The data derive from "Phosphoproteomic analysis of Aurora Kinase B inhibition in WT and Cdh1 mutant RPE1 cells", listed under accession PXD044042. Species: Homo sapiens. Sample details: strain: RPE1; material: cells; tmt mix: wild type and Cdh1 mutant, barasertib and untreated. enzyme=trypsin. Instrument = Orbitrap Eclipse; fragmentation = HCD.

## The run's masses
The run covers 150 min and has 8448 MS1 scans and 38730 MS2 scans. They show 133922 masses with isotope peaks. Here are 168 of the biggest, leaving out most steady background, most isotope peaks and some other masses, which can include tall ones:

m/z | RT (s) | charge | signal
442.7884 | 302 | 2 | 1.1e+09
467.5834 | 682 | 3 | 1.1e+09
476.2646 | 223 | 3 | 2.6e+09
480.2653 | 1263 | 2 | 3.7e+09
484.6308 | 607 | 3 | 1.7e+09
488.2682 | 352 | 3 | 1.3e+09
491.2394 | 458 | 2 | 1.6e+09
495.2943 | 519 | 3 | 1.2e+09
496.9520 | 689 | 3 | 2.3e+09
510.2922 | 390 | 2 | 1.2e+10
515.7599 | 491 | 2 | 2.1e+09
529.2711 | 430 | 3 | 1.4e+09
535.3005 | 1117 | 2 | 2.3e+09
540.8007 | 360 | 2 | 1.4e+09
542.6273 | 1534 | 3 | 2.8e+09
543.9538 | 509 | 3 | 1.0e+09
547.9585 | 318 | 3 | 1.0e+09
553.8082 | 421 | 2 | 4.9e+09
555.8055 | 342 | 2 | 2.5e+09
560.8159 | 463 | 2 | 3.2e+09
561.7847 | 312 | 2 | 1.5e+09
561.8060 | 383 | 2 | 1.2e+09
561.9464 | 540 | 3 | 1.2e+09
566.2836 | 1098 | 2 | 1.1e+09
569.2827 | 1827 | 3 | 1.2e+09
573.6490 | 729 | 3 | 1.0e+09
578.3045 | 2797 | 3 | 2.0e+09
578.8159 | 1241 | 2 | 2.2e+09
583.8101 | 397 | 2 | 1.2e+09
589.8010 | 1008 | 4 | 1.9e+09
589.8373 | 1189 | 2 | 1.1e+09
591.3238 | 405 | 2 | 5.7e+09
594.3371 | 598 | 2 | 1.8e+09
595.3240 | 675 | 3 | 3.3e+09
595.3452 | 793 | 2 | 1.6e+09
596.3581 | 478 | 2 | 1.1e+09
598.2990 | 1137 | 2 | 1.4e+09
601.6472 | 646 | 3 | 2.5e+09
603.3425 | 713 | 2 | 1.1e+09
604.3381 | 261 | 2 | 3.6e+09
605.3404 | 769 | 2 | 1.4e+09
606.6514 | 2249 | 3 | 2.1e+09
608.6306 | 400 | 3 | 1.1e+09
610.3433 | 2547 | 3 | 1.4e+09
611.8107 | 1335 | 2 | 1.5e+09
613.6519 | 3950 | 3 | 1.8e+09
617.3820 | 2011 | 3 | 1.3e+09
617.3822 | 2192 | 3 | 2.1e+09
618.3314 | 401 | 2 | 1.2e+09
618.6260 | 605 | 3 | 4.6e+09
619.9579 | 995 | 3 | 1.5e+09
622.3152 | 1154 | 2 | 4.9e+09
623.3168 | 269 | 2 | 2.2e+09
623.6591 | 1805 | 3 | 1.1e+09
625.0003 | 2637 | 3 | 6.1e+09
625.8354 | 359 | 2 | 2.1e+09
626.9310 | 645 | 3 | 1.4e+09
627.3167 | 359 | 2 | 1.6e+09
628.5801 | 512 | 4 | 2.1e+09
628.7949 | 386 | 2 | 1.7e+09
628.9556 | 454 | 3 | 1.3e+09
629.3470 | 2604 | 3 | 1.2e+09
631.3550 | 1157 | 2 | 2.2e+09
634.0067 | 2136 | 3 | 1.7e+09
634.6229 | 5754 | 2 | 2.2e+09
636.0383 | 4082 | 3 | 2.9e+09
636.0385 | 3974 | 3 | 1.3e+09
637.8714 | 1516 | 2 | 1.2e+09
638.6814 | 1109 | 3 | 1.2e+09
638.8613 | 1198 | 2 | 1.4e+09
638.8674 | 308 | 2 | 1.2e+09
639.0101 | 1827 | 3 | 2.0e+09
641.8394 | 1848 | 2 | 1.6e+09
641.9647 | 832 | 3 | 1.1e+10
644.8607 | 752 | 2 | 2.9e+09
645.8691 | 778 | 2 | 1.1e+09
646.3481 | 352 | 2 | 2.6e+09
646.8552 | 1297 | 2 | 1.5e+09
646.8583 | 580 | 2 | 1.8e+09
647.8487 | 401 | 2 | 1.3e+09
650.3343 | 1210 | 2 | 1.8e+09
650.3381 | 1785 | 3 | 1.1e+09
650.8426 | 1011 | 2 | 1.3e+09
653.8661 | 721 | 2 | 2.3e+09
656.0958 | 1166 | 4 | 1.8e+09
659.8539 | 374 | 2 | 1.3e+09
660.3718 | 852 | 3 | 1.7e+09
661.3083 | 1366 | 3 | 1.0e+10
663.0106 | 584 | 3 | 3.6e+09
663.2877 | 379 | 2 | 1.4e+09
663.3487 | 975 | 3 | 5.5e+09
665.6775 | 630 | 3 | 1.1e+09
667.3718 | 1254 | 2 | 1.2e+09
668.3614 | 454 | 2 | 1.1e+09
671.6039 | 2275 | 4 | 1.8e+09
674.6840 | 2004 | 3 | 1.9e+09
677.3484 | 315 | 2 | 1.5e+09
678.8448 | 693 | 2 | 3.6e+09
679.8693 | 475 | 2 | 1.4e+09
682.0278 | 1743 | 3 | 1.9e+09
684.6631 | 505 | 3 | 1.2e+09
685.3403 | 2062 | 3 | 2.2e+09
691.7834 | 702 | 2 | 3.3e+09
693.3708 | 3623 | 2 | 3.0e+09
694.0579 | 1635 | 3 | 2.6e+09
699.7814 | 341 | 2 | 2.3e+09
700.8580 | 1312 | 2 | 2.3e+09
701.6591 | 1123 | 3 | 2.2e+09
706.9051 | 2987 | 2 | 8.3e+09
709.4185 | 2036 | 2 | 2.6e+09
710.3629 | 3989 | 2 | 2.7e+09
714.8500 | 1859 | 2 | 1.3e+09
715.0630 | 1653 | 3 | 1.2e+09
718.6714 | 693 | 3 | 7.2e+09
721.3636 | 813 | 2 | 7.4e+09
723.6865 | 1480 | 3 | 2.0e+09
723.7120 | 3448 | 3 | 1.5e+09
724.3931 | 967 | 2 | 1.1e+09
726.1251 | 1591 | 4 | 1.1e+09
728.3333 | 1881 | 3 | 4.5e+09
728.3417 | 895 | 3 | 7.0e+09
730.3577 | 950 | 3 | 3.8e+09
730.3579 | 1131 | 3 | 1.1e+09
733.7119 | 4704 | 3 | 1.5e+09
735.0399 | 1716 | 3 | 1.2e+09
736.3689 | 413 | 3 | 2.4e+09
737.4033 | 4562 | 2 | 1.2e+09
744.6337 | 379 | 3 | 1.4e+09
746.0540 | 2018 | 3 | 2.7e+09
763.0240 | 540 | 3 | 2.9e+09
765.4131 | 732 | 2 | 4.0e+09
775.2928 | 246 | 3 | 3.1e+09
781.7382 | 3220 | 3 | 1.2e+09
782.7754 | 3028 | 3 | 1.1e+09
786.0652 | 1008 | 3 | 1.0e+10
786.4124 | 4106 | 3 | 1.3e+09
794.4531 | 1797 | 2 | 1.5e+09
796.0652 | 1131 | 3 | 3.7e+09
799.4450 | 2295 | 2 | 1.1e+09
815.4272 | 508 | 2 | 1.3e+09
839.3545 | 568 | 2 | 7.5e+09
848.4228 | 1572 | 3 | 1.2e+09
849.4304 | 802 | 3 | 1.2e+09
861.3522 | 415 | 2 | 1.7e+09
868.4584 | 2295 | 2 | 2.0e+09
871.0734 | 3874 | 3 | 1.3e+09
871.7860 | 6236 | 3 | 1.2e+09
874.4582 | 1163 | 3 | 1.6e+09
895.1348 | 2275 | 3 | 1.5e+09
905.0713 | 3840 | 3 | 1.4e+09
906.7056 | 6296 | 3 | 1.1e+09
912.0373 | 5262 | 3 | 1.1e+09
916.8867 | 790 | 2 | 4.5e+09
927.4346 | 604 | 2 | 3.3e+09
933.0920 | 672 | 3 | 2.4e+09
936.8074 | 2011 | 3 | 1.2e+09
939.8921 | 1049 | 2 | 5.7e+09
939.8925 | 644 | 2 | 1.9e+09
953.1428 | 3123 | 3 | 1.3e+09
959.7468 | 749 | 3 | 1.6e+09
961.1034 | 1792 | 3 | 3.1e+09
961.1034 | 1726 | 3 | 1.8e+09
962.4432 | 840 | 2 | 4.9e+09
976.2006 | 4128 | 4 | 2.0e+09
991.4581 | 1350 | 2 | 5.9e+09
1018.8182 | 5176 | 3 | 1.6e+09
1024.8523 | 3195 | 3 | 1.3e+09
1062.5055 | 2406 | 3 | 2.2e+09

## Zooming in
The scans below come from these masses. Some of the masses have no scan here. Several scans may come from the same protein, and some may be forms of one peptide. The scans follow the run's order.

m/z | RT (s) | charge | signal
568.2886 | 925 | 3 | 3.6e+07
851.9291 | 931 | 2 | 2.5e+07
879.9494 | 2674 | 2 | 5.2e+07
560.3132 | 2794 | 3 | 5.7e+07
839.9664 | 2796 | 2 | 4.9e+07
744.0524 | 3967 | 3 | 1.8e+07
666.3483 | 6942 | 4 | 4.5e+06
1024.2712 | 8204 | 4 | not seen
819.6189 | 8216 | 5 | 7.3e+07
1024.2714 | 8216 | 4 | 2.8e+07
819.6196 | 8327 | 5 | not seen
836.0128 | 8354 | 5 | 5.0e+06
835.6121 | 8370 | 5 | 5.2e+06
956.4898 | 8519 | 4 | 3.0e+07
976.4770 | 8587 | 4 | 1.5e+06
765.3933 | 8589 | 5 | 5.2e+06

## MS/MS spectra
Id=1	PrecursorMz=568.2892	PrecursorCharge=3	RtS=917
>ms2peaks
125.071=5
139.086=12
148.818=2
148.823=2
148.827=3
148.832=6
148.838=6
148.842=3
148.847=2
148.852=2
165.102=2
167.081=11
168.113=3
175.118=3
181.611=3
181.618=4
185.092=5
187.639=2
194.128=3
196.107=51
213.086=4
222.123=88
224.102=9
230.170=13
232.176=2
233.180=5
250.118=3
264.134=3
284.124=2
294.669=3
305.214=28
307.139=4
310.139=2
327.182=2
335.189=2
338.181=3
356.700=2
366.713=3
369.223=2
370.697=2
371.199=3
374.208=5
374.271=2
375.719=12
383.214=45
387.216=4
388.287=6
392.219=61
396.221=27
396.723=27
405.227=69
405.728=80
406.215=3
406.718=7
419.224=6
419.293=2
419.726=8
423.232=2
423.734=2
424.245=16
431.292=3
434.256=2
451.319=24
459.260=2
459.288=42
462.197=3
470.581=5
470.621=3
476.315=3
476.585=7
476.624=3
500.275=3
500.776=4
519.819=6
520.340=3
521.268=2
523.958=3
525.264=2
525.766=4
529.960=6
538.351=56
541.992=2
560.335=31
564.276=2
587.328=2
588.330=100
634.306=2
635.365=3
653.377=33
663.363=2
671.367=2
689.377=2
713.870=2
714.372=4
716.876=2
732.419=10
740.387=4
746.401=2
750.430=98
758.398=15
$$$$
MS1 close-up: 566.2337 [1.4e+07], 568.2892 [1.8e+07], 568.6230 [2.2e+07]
First choice: [+304.2071]-PGETS[+79.9663]PPDSK[+304.2071] - firm, 98%
Ion assignments:
305.214: whole tag
310.139: internal PPD
366.713: y4-H2O^2
374.271: a1
375.719: y4^2
424.245: y5^2
431.292: a2
451.319: y1
459.288: b2
520.340: y2-H2O
538.351: y2
560.335: a3
588.330: b3
635.365: y3-H2O
653.377: y3
671.367: b4-H2O
689.377: b4
732.419: y4-H2O
750.430: y4
758.398: b5-H3PO4

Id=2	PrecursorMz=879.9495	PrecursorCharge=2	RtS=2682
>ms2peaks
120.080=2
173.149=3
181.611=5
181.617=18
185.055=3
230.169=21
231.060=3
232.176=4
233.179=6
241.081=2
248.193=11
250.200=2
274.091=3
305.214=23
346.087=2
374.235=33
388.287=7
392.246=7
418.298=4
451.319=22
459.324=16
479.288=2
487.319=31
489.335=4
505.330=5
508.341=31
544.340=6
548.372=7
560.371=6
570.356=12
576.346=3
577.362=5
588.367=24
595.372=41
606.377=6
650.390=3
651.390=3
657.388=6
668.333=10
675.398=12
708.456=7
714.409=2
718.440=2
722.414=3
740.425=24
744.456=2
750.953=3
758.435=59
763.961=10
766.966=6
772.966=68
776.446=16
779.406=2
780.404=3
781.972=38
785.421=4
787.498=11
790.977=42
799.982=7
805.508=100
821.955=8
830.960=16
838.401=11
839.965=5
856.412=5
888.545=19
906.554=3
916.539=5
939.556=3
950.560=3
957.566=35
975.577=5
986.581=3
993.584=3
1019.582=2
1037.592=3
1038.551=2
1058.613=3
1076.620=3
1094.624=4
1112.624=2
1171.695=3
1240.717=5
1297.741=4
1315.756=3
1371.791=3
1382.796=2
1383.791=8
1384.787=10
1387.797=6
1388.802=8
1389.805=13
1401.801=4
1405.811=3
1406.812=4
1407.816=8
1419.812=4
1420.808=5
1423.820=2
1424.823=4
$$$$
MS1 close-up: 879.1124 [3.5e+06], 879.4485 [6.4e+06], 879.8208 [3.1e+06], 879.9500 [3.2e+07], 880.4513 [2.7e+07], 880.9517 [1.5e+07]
First choice: [+304.2071]-S[+79.9663]ITST[+79.9663]PLSGK[+304.2071] - speculative, 35%; else [+304.2071]-SIT[+79.9663]ST[+79.9663]PLSGK[+304.2071] - speculative, 35%; else [+304.2071]-SITS[+79.9663]T[+79.9663]PLSGK[+304.2071] - speculative, 30%
These differ only in where the modification sits.
Ion assignments, taking the likeliest candidate:
305.214: whole tag
451.319: y1
487.319: b2-H3PO4
508.341: y2
577.362: y3-H2O
588.367: b3-H3PO4
595.372: y3
668.333: b3-H2O
675.398: b4-H3PO4
708.456: y4
787.498: y5-H2O
805.508: y5
830.960: precursor-H3PO4^2
856.412: b5-H3PO4
888.545: y6-H3PO4
975.577: y7-H3PO4
1076.620: y8-H3PO4

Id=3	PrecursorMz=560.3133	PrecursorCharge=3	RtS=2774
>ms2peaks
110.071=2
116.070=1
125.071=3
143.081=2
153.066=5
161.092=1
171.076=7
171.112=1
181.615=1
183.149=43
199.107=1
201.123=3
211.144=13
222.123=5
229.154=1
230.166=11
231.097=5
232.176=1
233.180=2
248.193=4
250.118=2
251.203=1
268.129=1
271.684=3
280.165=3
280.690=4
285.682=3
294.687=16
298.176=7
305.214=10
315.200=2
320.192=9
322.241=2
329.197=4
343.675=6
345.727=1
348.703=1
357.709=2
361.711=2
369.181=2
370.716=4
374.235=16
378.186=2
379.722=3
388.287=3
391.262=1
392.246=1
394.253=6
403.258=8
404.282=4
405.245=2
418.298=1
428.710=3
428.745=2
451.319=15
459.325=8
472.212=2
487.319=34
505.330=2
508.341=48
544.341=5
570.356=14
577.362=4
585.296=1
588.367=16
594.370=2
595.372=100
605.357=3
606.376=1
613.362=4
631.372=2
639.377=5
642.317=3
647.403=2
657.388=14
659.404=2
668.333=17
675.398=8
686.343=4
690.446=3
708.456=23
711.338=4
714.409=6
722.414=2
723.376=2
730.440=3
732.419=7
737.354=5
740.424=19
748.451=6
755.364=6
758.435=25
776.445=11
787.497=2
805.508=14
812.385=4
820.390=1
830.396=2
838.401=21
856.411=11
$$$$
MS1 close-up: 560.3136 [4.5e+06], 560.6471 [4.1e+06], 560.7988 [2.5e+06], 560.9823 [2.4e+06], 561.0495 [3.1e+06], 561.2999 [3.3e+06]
First choice: [+304.2071]-S[+79.9663]ITSTPLSGK[+304.2071] - firm, 98%
Ion assignments:
171.112: internal TP-CO
183.149: internal PL-CO
199.107: internal TP
201.123: internal LS
211.144: internal PL
280.165: internal PLS-H2O
298.176: internal PLS
305.214: whole tag
345.727: y4-H2O^2
394.253: y5-H2O^2
403.258: y5^2
451.319: y1
472.212: b1
487.319: b2-H3PO4
508.341: y2
577.362: y3-H2O
585.296: b2
588.367: b3-H3PO4
595.372: y3
668.333: b3-H2O
675.398: b4-H3PO4
686.343: b3
690.446: y4-H2O
708.456: y4
755.364: b4-H2O
776.445: b5-H3PO4
787.497: y5-H2O
805.508: y5
856.411: b5-H2O

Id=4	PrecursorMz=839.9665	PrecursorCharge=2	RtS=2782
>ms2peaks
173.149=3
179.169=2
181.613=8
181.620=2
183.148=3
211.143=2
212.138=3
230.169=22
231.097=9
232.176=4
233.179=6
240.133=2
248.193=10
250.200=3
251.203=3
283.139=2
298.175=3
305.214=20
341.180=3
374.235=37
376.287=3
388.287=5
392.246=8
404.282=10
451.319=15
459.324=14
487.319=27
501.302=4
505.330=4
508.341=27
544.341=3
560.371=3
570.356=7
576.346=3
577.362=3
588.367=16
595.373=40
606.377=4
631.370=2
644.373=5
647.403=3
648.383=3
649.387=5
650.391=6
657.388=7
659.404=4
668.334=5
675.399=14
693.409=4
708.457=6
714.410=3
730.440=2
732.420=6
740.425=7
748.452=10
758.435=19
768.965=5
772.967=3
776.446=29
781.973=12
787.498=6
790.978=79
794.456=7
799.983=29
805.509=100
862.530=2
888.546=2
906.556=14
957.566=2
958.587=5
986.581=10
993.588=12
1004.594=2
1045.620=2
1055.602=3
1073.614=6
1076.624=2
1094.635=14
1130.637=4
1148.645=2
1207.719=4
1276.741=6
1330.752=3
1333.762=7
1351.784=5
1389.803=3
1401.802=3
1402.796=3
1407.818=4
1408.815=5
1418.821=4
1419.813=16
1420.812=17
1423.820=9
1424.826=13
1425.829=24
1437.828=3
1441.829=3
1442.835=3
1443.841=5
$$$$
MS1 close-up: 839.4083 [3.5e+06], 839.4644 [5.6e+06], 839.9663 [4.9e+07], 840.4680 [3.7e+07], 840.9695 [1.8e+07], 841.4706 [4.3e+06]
Same neutral mass as scan 3, in a different charge state and at about the same time. Shared peaks include that scan's y1, y2, y3, y4 and y5.
First choice: [+304.2071]-S[+79.9663]ITSTPLSGK[+304.2071] - good, 95%
Ion assignments:
183.148: internal PL-CO
211.143: internal PL
298.175: internal PLS
305.214: whole tag
451.319: y1
487.319: b2-H3PO4
508.341: y2
577.362: y3-H2O
588.367: b3-H3PO4
595.373: y3
668.334: b3-H2O
675.399: b4-H3PO4
708.457: y4
776.446: b5-H3PO4
787.498: y5-H2O
790.978: precursor-H3PO4^2
805.509: y5
888.546: y6-H2O
906.556: y6
986.581: b7-H3PO4
993.588: y7
1073.614: b8-H3PO4
1076.624: y8-H2O
1094.635: y8
1130.637: b9-H3PO4
1207.719: y9

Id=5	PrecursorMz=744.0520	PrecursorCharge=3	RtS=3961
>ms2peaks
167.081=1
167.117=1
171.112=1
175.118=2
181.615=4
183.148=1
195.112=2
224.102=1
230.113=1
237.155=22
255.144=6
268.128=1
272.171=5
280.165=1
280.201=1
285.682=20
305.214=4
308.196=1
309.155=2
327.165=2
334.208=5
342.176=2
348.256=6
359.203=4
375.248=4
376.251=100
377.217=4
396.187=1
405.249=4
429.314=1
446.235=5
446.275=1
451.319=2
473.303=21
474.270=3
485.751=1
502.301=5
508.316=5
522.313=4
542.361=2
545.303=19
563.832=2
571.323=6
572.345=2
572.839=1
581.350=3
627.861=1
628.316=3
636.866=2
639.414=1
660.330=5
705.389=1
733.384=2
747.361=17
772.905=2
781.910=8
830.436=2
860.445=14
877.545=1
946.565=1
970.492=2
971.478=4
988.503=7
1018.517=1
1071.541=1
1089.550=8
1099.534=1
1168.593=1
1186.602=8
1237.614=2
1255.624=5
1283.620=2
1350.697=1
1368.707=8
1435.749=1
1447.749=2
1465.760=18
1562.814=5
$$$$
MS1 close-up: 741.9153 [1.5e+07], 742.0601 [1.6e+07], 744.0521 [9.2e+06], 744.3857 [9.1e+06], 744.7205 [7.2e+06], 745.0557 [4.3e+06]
First choice: [+304.2071]-APPPPIS[+79.9663]PTQLSDVSSPR - firm, 99%
Ion assignments:
167.117: internal PP-CO
175.118: y1
195.112: internal PP
230.113: internal TQ
255.144: y2-NH3
272.171: y2
305.214: whole tag
308.196: internal PPI
309.155: internal PTQ-H2O
327.165: internal PTQ
342.176: y3-NH3
348.256: a1
359.203: y3
376.251: b1
405.249: internal PPPI
446.235: y4
473.303: b2
485.751: y9-H2O^2
502.301: internal PPPPI
542.361: a3
545.303: y5
628.316: y12-H3PO4^2
660.330: y6
733.384: y14-H3PO4^2
747.361: y7
781.910: y15-H3PO4^2
830.436: y16-H3PO4^2
860.445: y8
877.545: b6
946.565: b7-H3PO4
970.492: y9-H2O
971.478: y9-NH3
988.503: y9
1071.541: y10-H2O
1089.550: y10
1168.593: y11-H2O
1186.602: y11
1255.624: y12-H3PO4
1368.707: y13-H3PO4
1562.814: y15-H3PO4

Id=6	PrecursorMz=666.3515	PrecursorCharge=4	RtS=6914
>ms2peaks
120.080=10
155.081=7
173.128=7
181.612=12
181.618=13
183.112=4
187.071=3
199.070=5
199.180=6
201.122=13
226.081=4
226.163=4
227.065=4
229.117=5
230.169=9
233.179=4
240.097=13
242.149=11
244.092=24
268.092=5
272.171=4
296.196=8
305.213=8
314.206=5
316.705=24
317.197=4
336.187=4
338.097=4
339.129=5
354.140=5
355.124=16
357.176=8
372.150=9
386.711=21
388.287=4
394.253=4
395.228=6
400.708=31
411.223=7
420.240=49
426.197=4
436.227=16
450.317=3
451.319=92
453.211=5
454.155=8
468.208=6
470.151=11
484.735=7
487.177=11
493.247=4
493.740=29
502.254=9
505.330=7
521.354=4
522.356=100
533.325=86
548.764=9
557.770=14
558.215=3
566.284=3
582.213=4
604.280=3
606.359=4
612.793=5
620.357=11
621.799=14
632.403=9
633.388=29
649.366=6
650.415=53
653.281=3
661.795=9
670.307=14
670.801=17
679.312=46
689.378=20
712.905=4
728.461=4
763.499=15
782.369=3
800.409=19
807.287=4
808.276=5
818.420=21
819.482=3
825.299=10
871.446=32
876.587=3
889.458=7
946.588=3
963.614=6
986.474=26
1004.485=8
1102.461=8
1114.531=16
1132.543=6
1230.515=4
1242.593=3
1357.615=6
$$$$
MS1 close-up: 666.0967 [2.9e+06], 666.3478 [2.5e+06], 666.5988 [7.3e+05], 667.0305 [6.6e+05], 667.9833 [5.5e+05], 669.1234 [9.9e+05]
First choice: [+304.2071]-DISS[+79.9663]EADQQDLLSLLQAK[+304.2071] - good, 95%
Ion assignments:
173.128: internal IS-CO
183.112: internal IS-H2O
187.071: internal AD
201.122: internal IS
226.163: y1^2
229.117: internal DL
242.149: internal LQ
244.092: internal DQ
296.196: internal LLS-H2O
305.213: whole tag
314.206: internal LLS
317.197: y3-NH3^2
357.176: internal QDL
372.150: internal DQQ
420.240: b1
451.319: y1
487.177: internal DQQD
505.330: a2
522.356: y2
533.325: b2
620.357: b3
632.403: y3-H2O
633.388: y3-NH3
650.415: y3
689.378: b4-H3PO4
763.499: y4
818.420: b5-H3PO4
876.587: y5
889.458: b6-H3PO4
946.588: y6-NH3
963.614: y6
1004.485: b7-H3PO4
1102.461: b7
1132.543: b8-H3PO4
1230.515: b8

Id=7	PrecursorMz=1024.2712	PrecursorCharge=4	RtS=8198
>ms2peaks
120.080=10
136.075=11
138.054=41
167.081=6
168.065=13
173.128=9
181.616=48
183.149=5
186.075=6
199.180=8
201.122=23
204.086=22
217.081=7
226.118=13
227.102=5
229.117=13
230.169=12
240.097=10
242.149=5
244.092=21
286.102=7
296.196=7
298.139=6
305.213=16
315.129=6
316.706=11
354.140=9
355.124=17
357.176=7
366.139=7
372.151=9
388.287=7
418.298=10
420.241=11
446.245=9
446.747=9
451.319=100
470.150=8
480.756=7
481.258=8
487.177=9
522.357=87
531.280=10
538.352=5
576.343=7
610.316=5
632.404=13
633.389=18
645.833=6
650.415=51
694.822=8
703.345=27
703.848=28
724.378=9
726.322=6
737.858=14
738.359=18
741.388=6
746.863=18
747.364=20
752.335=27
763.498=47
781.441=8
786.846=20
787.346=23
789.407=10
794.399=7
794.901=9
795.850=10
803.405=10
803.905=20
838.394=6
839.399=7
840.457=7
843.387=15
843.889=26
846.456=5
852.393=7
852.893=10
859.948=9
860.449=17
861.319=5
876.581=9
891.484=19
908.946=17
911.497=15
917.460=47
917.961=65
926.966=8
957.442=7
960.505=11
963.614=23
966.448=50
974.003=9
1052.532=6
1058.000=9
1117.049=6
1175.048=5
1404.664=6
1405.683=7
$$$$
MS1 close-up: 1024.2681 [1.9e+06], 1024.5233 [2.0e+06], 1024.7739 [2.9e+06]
Against scan 6, the neutral mass is about 1431.68 Da heavier. Shared peaks include that scan's b1, y1, y2, y3, y4, y5 and y6.
First choice: [+304.2071]-DRLSDS[+79.9663]TTGADSLLDISSEADQQDLLSLLQAK[+304.2071] - good, 90%; else [+304.2071]-DRLSDST[+79.9663]TGADSLLDISSEADQQDLLSLLQAK[+304.2071] - speculative, 5%
These differ only in where the modification sits.
Ion assignments, taking the likeliest candidate:
173.128: internal LS-CO
201.122: internal LS
217.081: internal SE
229.117: internal LD
242.149: internal LQ
244.092: internal DQ
305.213: whole tag
315.129: internal ADQ
357.176: internal QDL
372.151: internal DQQ
420.241: b1
446.245: b5^2
446.747: b5^2+i
451.319: y1
480.756: b6-H3PO4^2
481.258: b6-H3PO4^2+i
487.177: internal DQQD
522.357: y2
531.280: b7-H3PO4^2
576.343: b2
610.316: b9-H3PO4^2
632.404: y3-H2O
633.389: y3-NH3
645.833: b10-H3PO4^2
650.415: y3
694.822: b10^2
703.345: b11-H3PO4^2
703.848: b11-H3PO4^2+i
746.863: b12-H3PO4^2
747.364: b12-H3PO4^2+i
752.335: b11^2
763.498: y4
786.846: b12-H2O^2
787.346: b12-H2O^2+i
795.850: b12^2
803.405: b13-H3PO4^2
843.387: b13-H2O^2
843.889: b13-H2O^2+i
852.393: b13^2
852.893: b13^2+i
859.948: b14-H3PO4^2
860.449: b14-H3PO4^2+i
876.581: y5
891.484: b5
917.460: b15-H3PO4^2
917.961: b15-H3PO4^2+i
957.442: b15-H2O^2
960.505: b6-H3PO4
963.614: y6
966.448: b15^2
974.003: b16-H3PO4^2
1058.000: b17-NH3^2
1405.683: b11-H3PO4

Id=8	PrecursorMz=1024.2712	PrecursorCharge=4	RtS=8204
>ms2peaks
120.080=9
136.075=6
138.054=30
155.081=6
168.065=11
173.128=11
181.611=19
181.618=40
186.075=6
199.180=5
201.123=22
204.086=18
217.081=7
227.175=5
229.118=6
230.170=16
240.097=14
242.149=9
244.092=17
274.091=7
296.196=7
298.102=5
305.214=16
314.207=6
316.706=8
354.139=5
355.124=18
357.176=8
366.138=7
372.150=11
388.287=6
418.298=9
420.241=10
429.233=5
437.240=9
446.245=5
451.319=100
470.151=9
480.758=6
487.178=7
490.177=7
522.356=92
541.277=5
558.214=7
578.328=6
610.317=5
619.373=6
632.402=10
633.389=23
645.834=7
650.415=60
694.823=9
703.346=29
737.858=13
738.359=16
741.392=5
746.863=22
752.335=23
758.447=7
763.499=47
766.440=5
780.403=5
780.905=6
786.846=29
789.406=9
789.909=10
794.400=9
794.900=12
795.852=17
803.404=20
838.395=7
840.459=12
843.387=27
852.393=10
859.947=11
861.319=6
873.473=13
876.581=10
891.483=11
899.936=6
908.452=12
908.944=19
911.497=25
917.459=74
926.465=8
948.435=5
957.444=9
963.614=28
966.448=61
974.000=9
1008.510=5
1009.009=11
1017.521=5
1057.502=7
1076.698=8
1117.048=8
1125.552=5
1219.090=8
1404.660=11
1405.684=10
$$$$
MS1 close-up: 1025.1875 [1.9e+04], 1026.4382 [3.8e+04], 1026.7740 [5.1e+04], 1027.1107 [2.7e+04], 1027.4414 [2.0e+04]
The same precursor as scan 7 and at about the same time. Recurring here: that scan's b13^2, b15^2, y1, y2, y3, y4, y5 and y6.
First choice: [+304.2071]-DRLSDS[+79.9663]TTGADSLLDISSEADQQDLLSLLQAK[+304.2071] - tentative, 60%; else [+304.2071]-DRLS[+79.9663]DSTTGADSLLDISSEADQQDLLSLLQAK[+304.2071] - speculative, 25%; else [+304.2071]-DRLSDSTT[+79.9663]GADSLLDISSEADQQDLLSLLQAK[+304.2071] - speculative, 5%; else [+304.2071]-DRLSDST[+79.9663]TGADSLLDISSEADQQDLLSLLQAK[+304.2071] - speculative, 5%
These differ only in where the modification sits.
Ion assignments, taking the likeliest candidate:
173.128: internal LS-CO
199.180: internal LL-CO
201.123: internal LS
217.081: internal SE
227.175: internal LL
229.118: internal LD
242.149: internal LQ
244.092: internal DQ
296.196: internal SLL-H2O
305.214: whole tag
314.207: internal SLL
357.176: internal QDL
372.150: internal DQQ
420.241: b1
429.233: internal DSLL
437.240: b5-H2O^2
446.245: b5^2
451.319: y1
480.758: b6-H3PO4^2
487.178: internal DQQD
522.356: y2
610.317: b9-H3PO4^2
632.402: y3-H2O
633.389: y3-NH3
645.834: b10-H3PO4^2
650.415: y3
694.823: b10^2
703.346: b11-H3PO4^2
746.863: b12-H3PO4^2
752.335: b11^2
758.447: b4-H2O
763.499: y4
786.846: b12-H2O^2
795.852: b12^2
803.404: b13-H3PO4^2
843.387: b13-H2O^2
852.393: b13^2
859.947: b14-H3PO4^2
873.473: b5-H2O
876.581: y5
891.483: b5
899.936: b14-H2O^2
917.459: b15-H3PO4^2
957.444: b15-H2O^2
963.614: y6
966.448: b15^2
974.000: b16-H3PO4^2
1017.521: b17-H3PO4^2
1057.502: b17-H2O^2
1076.698: y7
1125.552: b19-H3PO4^2
1405.684: b11-H3PO4

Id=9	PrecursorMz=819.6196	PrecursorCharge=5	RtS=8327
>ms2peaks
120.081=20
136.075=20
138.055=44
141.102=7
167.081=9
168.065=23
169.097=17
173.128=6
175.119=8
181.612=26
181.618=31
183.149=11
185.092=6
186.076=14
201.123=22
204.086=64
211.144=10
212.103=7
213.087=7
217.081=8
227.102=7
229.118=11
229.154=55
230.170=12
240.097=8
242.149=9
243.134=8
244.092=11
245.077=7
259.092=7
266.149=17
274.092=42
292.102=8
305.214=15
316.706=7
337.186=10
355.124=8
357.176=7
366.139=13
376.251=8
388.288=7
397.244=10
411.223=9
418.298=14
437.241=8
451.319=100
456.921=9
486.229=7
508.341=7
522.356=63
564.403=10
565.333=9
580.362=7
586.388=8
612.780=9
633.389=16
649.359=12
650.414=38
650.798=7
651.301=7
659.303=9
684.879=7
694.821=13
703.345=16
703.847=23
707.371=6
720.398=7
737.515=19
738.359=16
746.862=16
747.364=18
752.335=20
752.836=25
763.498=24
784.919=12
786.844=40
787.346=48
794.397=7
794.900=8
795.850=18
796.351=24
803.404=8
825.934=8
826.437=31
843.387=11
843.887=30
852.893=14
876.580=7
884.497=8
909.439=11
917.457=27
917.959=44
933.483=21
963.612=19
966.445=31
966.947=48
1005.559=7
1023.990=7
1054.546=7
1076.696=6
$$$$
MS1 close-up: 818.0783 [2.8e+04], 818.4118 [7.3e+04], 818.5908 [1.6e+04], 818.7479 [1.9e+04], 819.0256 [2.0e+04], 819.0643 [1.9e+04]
Same neutral mass as scan 7, at another charge, but 2 min later. A modification may sit on another residue here, which would move the fragments between the two sites. Shared peaks include that scan's b12^2, b15^2, y1, y2, y3, y4, y5 and y6.
First choice: [+304.2071]-DRLS[+79.9663]DSTTGADSLLDISSEADQQDLLSLLQAK[+304.2071] - fair, 80%
Ion assignments:
244.092: internal GAD
305.214: whole tag
357.176: internal QDL
437.241: b5-H3PO4^2
451.319: y1
486.229: b5^2
522.356: y2
586.388: y8-H2O^2
633.389: y3-NH3
650.414: y3
659.303: b9^2
694.821: b10^2
703.345: b11-H3PO4^2
703.847: b11-H3PO4^2+i
746.862: b12-H3PO4^2
747.364: b12-H3PO4^2+i
752.335: b11^2
752.836: b11^2+i
763.498: y4
786.844: b12-H2O^2
787.346: b12-H2O^2+i
795.850: b12^2
796.351: b12^2+i
803.404: b13-H3PO4^2
843.387: b13-H2O^2
843.887: b13-NH3^2
876.580: y5
917.457: b15-H3PO4^2
917.959: b15-H3PO4^2+i
963.612: y6
966.445: b15^2
966.947: b15^2+i
1076.696: y7

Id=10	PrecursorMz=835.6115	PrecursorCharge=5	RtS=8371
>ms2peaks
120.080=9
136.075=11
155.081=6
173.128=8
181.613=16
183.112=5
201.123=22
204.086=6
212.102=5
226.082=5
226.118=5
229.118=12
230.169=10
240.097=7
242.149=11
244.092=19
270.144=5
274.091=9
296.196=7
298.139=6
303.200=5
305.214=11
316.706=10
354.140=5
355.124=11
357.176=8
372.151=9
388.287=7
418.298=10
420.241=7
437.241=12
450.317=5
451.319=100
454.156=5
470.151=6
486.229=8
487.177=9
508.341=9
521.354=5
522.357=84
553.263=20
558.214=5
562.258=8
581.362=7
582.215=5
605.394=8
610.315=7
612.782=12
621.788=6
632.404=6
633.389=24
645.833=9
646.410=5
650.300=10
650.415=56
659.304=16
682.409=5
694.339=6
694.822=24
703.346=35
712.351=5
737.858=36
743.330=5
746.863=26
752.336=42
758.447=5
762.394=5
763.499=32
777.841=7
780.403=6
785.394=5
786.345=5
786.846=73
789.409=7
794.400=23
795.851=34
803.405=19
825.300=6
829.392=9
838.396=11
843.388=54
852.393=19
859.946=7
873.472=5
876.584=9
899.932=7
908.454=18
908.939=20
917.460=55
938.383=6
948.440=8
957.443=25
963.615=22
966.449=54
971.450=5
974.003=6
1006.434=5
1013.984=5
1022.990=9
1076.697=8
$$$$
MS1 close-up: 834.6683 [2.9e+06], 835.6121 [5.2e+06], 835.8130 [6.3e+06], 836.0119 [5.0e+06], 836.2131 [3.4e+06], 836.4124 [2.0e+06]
Against scan 7, this peptide measures about 79.97 Da heavier. Recurring here: that scan's b13^2, b15^2, y1, y2, y3, y4, y5 and y6. Shifted by that mass, divided by the ion's charge: that scan's b5 to 971.450, b5^2 to 486.229.
First choice: [+304.2071]-DRLS[+79.9663]DSTTGADSLLDISS[+79.9663]EADQQDLLSLLQAK[+304.2071] - fair, 65%; else [+304.2071]-DRLS[+79.9663]DSTTGADSLLDIS[+79.9663]SEADQQDLLSLLQAK[+304.2071] - speculative, 25%
These differ only in where the modification sits.
Ion assignments, taking the likeliest candidate:
173.128: internal SL-CO
183.112: internal SL-H2O
201.123: internal SL
229.118: internal LD
242.149: internal LQ
244.092: internal DQ
305.214: whole tag
357.176: internal QDL
372.151: internal DQQ
420.241: b1
437.241: b5-H3PO4^2
451.319: y1
486.229: b5^2
487.177: internal DQQD
522.357: y2
610.315: b9-H3PO4^2
621.788: b8-H2O^2
632.404: y3-H2O
633.389: y3-NH3
645.833: b10-H3PO4^2
650.300: b9-H2O^2
650.415: y3
659.304: b9^2
694.822: b10^2
703.346: b11-H3PO4^2
743.330: b11-H2O^2
746.863: b12-H3PO4^2
752.336: b11^2
758.447: b4-H3PO4
763.499: y4
786.846: b12-H2O^2
795.851: b12^2
803.405: b13-H3PO4^2
843.388: b13-H2O^2
852.393: b13^2
859.946: b14-H3PO4^2
873.472: b5-H3PO4
876.584: y5
899.932: b14-H2O^2
908.939: b14^2
917.460: b15-H3PO4^2
957.443: b15-H2O^2
963.615: y6
966.449: b15^2
971.450: b5
974.003: b16-H3PO4^2
1013.984: b16-H2O^2
1022.990: b16^2
1076.697: y7

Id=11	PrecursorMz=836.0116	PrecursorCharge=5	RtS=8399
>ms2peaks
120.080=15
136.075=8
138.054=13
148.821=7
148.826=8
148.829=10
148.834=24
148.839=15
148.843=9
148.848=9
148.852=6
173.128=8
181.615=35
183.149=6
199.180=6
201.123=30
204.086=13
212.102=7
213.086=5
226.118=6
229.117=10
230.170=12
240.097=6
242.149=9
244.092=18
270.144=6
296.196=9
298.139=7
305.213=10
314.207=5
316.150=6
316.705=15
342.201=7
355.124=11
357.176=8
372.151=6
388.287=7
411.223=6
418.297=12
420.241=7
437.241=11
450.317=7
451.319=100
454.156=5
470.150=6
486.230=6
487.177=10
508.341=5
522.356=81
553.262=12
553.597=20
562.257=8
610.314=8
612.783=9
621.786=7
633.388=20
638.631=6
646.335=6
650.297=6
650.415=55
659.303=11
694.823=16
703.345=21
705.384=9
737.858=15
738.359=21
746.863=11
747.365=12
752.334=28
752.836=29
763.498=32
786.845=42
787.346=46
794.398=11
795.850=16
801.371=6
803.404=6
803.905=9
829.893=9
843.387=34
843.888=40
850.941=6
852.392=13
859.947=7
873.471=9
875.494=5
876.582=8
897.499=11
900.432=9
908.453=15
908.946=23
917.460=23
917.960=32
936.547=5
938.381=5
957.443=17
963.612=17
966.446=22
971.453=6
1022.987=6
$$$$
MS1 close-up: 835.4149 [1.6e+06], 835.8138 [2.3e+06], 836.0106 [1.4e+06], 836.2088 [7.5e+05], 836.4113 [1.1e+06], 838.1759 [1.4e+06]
First choice: [+304.2071]-DRLS[+79.9663]DSTTGADSLLDISS[+79.9663]EADQQDLLSLLQAK[+304.2071] isolated at M+2 - tentative, 55%; else [+304.2071]-DRLS[+79.9663]DSTTGADSLLDIS[+79.9663]SEADQQDLLSLLQAK[+304.2071] isolated at M+2 - speculative, 35%
These differ only in where the modification sits.
Ion assignments, taking the likeliest candidate:
173.128: internal SL-CO
201.123: internal SL
229.117: internal LD
242.149: internal LQ
244.092: internal DQ
296.196: internal SLL-H2O
298.139: internal DSL-H2O
305.213: whole tag
314.207: internal SLL
316.150: internal DSL
342.201: internal LLD
357.176: internal QDL
372.151: internal DQQ
420.241: b1
437.241: b5-H3PO4^2
451.319: y1
486.230: b5^2
487.177: internal DQQD
522.356: y2
610.314: b9-H3PO4^2
621.786: b8-H2O^2
633.388: y3-NH3
650.297: b9-H2O^2
650.415: y3
659.303: b9^2
694.823: b10^2
703.345: b11-H3PO4^2
746.863: b12-H3PO4^2
747.365: b12-H3PO4^2+i
752.334: b11^2
752.836: b11^2+i
763.498: y4
786.845: b12-H2O^2
787.346: b12-H2O^2+i
795.850: b12^2
803.404: b13-H3PO4^2
803.905: b13-H3PO4^2+i
843.387: b13-H2O^2
843.888: b13-H2O^2+i
852.392: b13^2
859.947: b14-H3PO4^2
873.471: b5-H3PO4
876.582: y5
917.460: b15-H3PO4^2
917.960: b15-H3PO4^2+i
957.443: b15-H2O^2
963.612: y6
966.446: b15^2
971.453: b5
1022.987: b16^2

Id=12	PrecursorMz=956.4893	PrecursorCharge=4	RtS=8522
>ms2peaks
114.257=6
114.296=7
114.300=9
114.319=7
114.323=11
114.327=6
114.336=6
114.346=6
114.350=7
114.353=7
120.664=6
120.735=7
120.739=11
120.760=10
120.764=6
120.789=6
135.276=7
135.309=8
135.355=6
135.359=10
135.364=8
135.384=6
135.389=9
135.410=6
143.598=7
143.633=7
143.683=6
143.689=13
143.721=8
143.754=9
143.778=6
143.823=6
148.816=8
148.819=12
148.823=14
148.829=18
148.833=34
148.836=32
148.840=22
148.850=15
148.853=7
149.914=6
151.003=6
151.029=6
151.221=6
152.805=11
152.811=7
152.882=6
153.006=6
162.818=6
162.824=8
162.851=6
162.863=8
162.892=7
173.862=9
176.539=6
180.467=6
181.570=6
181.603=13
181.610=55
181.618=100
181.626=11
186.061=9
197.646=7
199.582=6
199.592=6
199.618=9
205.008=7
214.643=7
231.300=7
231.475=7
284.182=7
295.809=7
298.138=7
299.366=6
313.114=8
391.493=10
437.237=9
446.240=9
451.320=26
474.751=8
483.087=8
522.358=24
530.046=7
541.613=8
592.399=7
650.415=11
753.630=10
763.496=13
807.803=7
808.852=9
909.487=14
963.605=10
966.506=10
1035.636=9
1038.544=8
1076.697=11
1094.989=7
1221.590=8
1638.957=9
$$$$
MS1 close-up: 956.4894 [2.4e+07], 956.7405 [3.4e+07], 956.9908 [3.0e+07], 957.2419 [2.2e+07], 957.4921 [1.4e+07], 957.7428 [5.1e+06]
First choice: [+304.2071]-LSDSTTGADS[+79.9663]LLDISSEADQQDLLSLLQAK[+304.2071] - speculative, 35%; else [+304.2071]-LSDSTTGADSLLDIS[+79.9663]SEADQQDLLSLLQAK[+304.2071] - speculative, 15%; else [+304.2071]-LSDSTTGADSLLDISS[+79.9663]EADQQDLLSLLQAK[+304.2071] - speculative, 15%; else [+304.2071]-LSDS[+79.9663]TTGADSLLDISSEADQQDLLSLLQAK[+304.2071] - speculative, 10%
These differ only in where the modification sits.
Ion assignments, taking the likeliest candidate:
451.320: y1
522.358: y2
650.415: y3
763.496: y4
909.487: b6
963.605: y6
966.506: b7
1076.697: y7
1221.590: b10-H3PO4

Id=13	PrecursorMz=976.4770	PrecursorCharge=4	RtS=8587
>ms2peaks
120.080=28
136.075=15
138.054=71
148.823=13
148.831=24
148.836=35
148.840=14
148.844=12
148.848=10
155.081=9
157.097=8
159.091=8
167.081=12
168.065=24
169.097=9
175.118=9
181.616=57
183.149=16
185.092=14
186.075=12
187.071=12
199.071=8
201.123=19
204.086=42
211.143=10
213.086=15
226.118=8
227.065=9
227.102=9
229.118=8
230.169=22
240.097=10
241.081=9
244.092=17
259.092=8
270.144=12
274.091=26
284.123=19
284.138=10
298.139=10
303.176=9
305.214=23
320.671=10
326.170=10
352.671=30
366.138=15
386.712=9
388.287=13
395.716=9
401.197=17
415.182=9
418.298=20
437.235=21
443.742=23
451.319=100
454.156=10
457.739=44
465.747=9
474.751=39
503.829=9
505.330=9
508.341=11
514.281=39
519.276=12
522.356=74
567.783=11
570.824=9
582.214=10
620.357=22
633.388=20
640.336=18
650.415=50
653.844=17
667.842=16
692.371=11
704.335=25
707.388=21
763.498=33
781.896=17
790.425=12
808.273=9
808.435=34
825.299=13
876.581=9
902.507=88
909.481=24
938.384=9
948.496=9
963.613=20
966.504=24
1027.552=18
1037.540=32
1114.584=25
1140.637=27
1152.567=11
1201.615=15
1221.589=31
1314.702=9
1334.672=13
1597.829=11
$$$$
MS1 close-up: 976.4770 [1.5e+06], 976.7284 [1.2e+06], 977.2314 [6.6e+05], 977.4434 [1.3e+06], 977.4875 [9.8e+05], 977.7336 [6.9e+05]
Relative to scan 7, the neutral mass is about 191.18 Da lighter. Recurring here: scan 7's y1, y2, y3, y4, y5 and y6.
First choice: [+304.2071]-LSDSTTGADS[+79.9663]LLDISS[+79.9663]EADQQDLLSLLQAK[+304.2071] - tentative, 55%; else [+304.2071]-LSDSTTGADS[+79.9663]LLDIS[+79.9663]SEADQQDLLSLLQAK[+304.2071] - tentative, 45%
These differ only in where the modification sits.
Ion assignments, taking the likeliest candidate:
244.092: internal GAD
305.214: whole tag
418.298: b1
451.319: y1
505.330: b2
522.356: y2
620.357: b3
633.388: y3-NH3
650.415: y3
707.388: b4
763.498: y4
790.425: b5-H2O
808.435: b5
876.581: y5
909.481: b6
948.496: b7-H2O
963.613: y6
966.504: b7
1037.540: b8
1152.567: b9
1221.589: b10-H3PO4
1334.672: b11-H3PO4

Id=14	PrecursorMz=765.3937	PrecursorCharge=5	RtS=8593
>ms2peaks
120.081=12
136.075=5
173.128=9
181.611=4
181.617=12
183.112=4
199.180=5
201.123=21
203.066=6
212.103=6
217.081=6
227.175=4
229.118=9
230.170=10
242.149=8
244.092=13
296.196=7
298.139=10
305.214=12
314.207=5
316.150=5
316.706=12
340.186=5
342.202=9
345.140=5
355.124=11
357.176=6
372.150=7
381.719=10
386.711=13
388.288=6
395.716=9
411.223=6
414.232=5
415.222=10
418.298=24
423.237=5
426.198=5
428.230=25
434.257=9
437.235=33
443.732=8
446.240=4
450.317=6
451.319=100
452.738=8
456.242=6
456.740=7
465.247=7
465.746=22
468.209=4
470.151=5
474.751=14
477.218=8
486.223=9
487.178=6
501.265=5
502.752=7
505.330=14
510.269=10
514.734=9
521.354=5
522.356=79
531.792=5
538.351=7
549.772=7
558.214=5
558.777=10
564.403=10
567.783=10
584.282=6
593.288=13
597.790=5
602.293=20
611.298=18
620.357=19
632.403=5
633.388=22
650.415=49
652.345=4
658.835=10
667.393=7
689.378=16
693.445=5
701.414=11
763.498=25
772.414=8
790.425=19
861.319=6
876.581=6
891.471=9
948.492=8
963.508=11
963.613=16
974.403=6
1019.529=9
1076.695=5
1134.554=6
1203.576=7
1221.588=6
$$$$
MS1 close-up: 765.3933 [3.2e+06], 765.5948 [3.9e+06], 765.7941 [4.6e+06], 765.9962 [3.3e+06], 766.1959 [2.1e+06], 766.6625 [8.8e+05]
Against scan 7, this peptide measures about 271.12 Da lighter. Shared peaks include scan 7's y1, y2, y3, y4, y5 and y6. Moved by the same mass: scan 7's b5 to 620.357 (b3 here).
First choice: [+304.2071]-LSDS[+79.9663]TTGADSLLDISSEADQQDLLSLLQAK[+304.2071] - fair, 80%; else [+304.2071]-LSDST[+79.9663]TGADSLLDISSEADQQDLLSLLQAK[+304.2071] - speculative, 15%
These differ only in where the modification sits.
Ion assignments, taking the likeliest candidate:
244.092: internal GAD
296.196: internal SLL-H2O
298.139: internal DSL-H2O
305.214: whole tag
314.207: internal SLL
316.150: internal DSL
342.202: internal LLD
345.140: internal TGAD
357.176: internal QDL
372.150: internal DQQ
418.298: b1
451.319: y1
487.178: internal DQQD
505.330: b2
522.356: y2
620.357: b3
632.403: y3-H2O
633.388: y3-NH3
650.415: y3
689.378: b4-H3PO4
763.498: y4
790.425: b5-H3PO4
876.581: y5
891.471: b6-H3PO4
948.492: b7-H3PO4
963.613: y6
1019.529: b8-H3PO4
1076.695: y7
1134.554: b9-H3PO4
1221.588: b10-H3PO4

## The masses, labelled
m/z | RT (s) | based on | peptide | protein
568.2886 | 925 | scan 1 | [+304.2071]-PGETS[+79.9663]PPDSK[+304.2071] | RAI14
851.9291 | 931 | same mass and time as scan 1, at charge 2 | [+304.2071]-PGETS[+79.9663]PPDSK[+304.2071] | RAI14
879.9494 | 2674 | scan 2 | [+304.2071]-S[+79.9663]ITST[+79.9663]PLSGK[+304.2071] (site uncertain) | RAI14
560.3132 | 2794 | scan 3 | [+304.2071]-S[+79.9663]ITSTPLSGK[+304.2071] | RAI14
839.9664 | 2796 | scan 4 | [+304.2071]-S[+79.9663]ITSTPLSGK[+304.2071] | RAI14
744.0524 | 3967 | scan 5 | [+304.2071]-APPPPIS[+79.9663]PTQLSDVSSPR | RAI14
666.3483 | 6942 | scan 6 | [+304.2071]-DISS[+79.9663]EADQQDLLSLLQAK[+304.2071] | RAI14
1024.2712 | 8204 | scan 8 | [+304.2071]-DRLSDS[+79.9663]TTGADSLLDISSEADQQDLLSLLQAK[+304.2071] (site uncertain) | RAI14
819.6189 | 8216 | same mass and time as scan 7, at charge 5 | [+304.2071]-DRLSDS[+79.9663]TTGADSLLDISSEADQQDLLSLLQAK[+304.2071] (site uncertain) | RAI14
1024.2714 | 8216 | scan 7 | [+304.2071]-DRLSDS[+79.9663]TTGADSLLDISSEADQQDLLSLLQAK[+304.2071] (site uncertain) | RAI14
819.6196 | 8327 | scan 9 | [+304.2071]-DRLS[+79.9663]DSTTGADSLLDISSEADQQDLLSLLQAK[+304.2071] (uncertain) | RAI14, if the peptide is right
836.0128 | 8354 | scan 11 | [+304.2071]-DRLS[+79.9663]DSTTGADSLLDISS[+79.9663]EADQQDLLSLLQAK[+304.2071] isolated at M+2 (site uncertain) | RAI14
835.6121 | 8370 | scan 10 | [+304.2071]-DRLS[+79.9663]DSTTGADSLLDISS[+79.9663]EADQQDLLSLLQAK[+304.2071] (site uncertain) | RAI14
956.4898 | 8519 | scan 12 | [+304.2071]-LSDSTTGADS[+79.9663]LLDISSEADQQDLLSLLQAK[+304.2071] (only a guess) | RAI14, if the peptide is right
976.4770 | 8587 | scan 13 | [+304.2071]-LSDSTTGADS[+79.9663]LLDISS[+79.9663]EADQQDLLSLLQAK[+304.2071] (site uncertain) | RAI14
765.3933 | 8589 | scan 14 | [+304.2071]-LSDS[+79.9663]TTGADSLLDISSEADQQDLLSLLQAK[+304.2071] (site uncertain) | RAI14

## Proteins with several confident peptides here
- Scans 1, 2, 3, 4, 5, 6, 7, 8, 10, 11, 13 and 14: 6 peptides of Ankycorbin (RAI14, Q9P0K7). These scans cover residues 275-302, 324-355 and 401-410 of its 980 residues. Scans 9 and 12 may belong here too.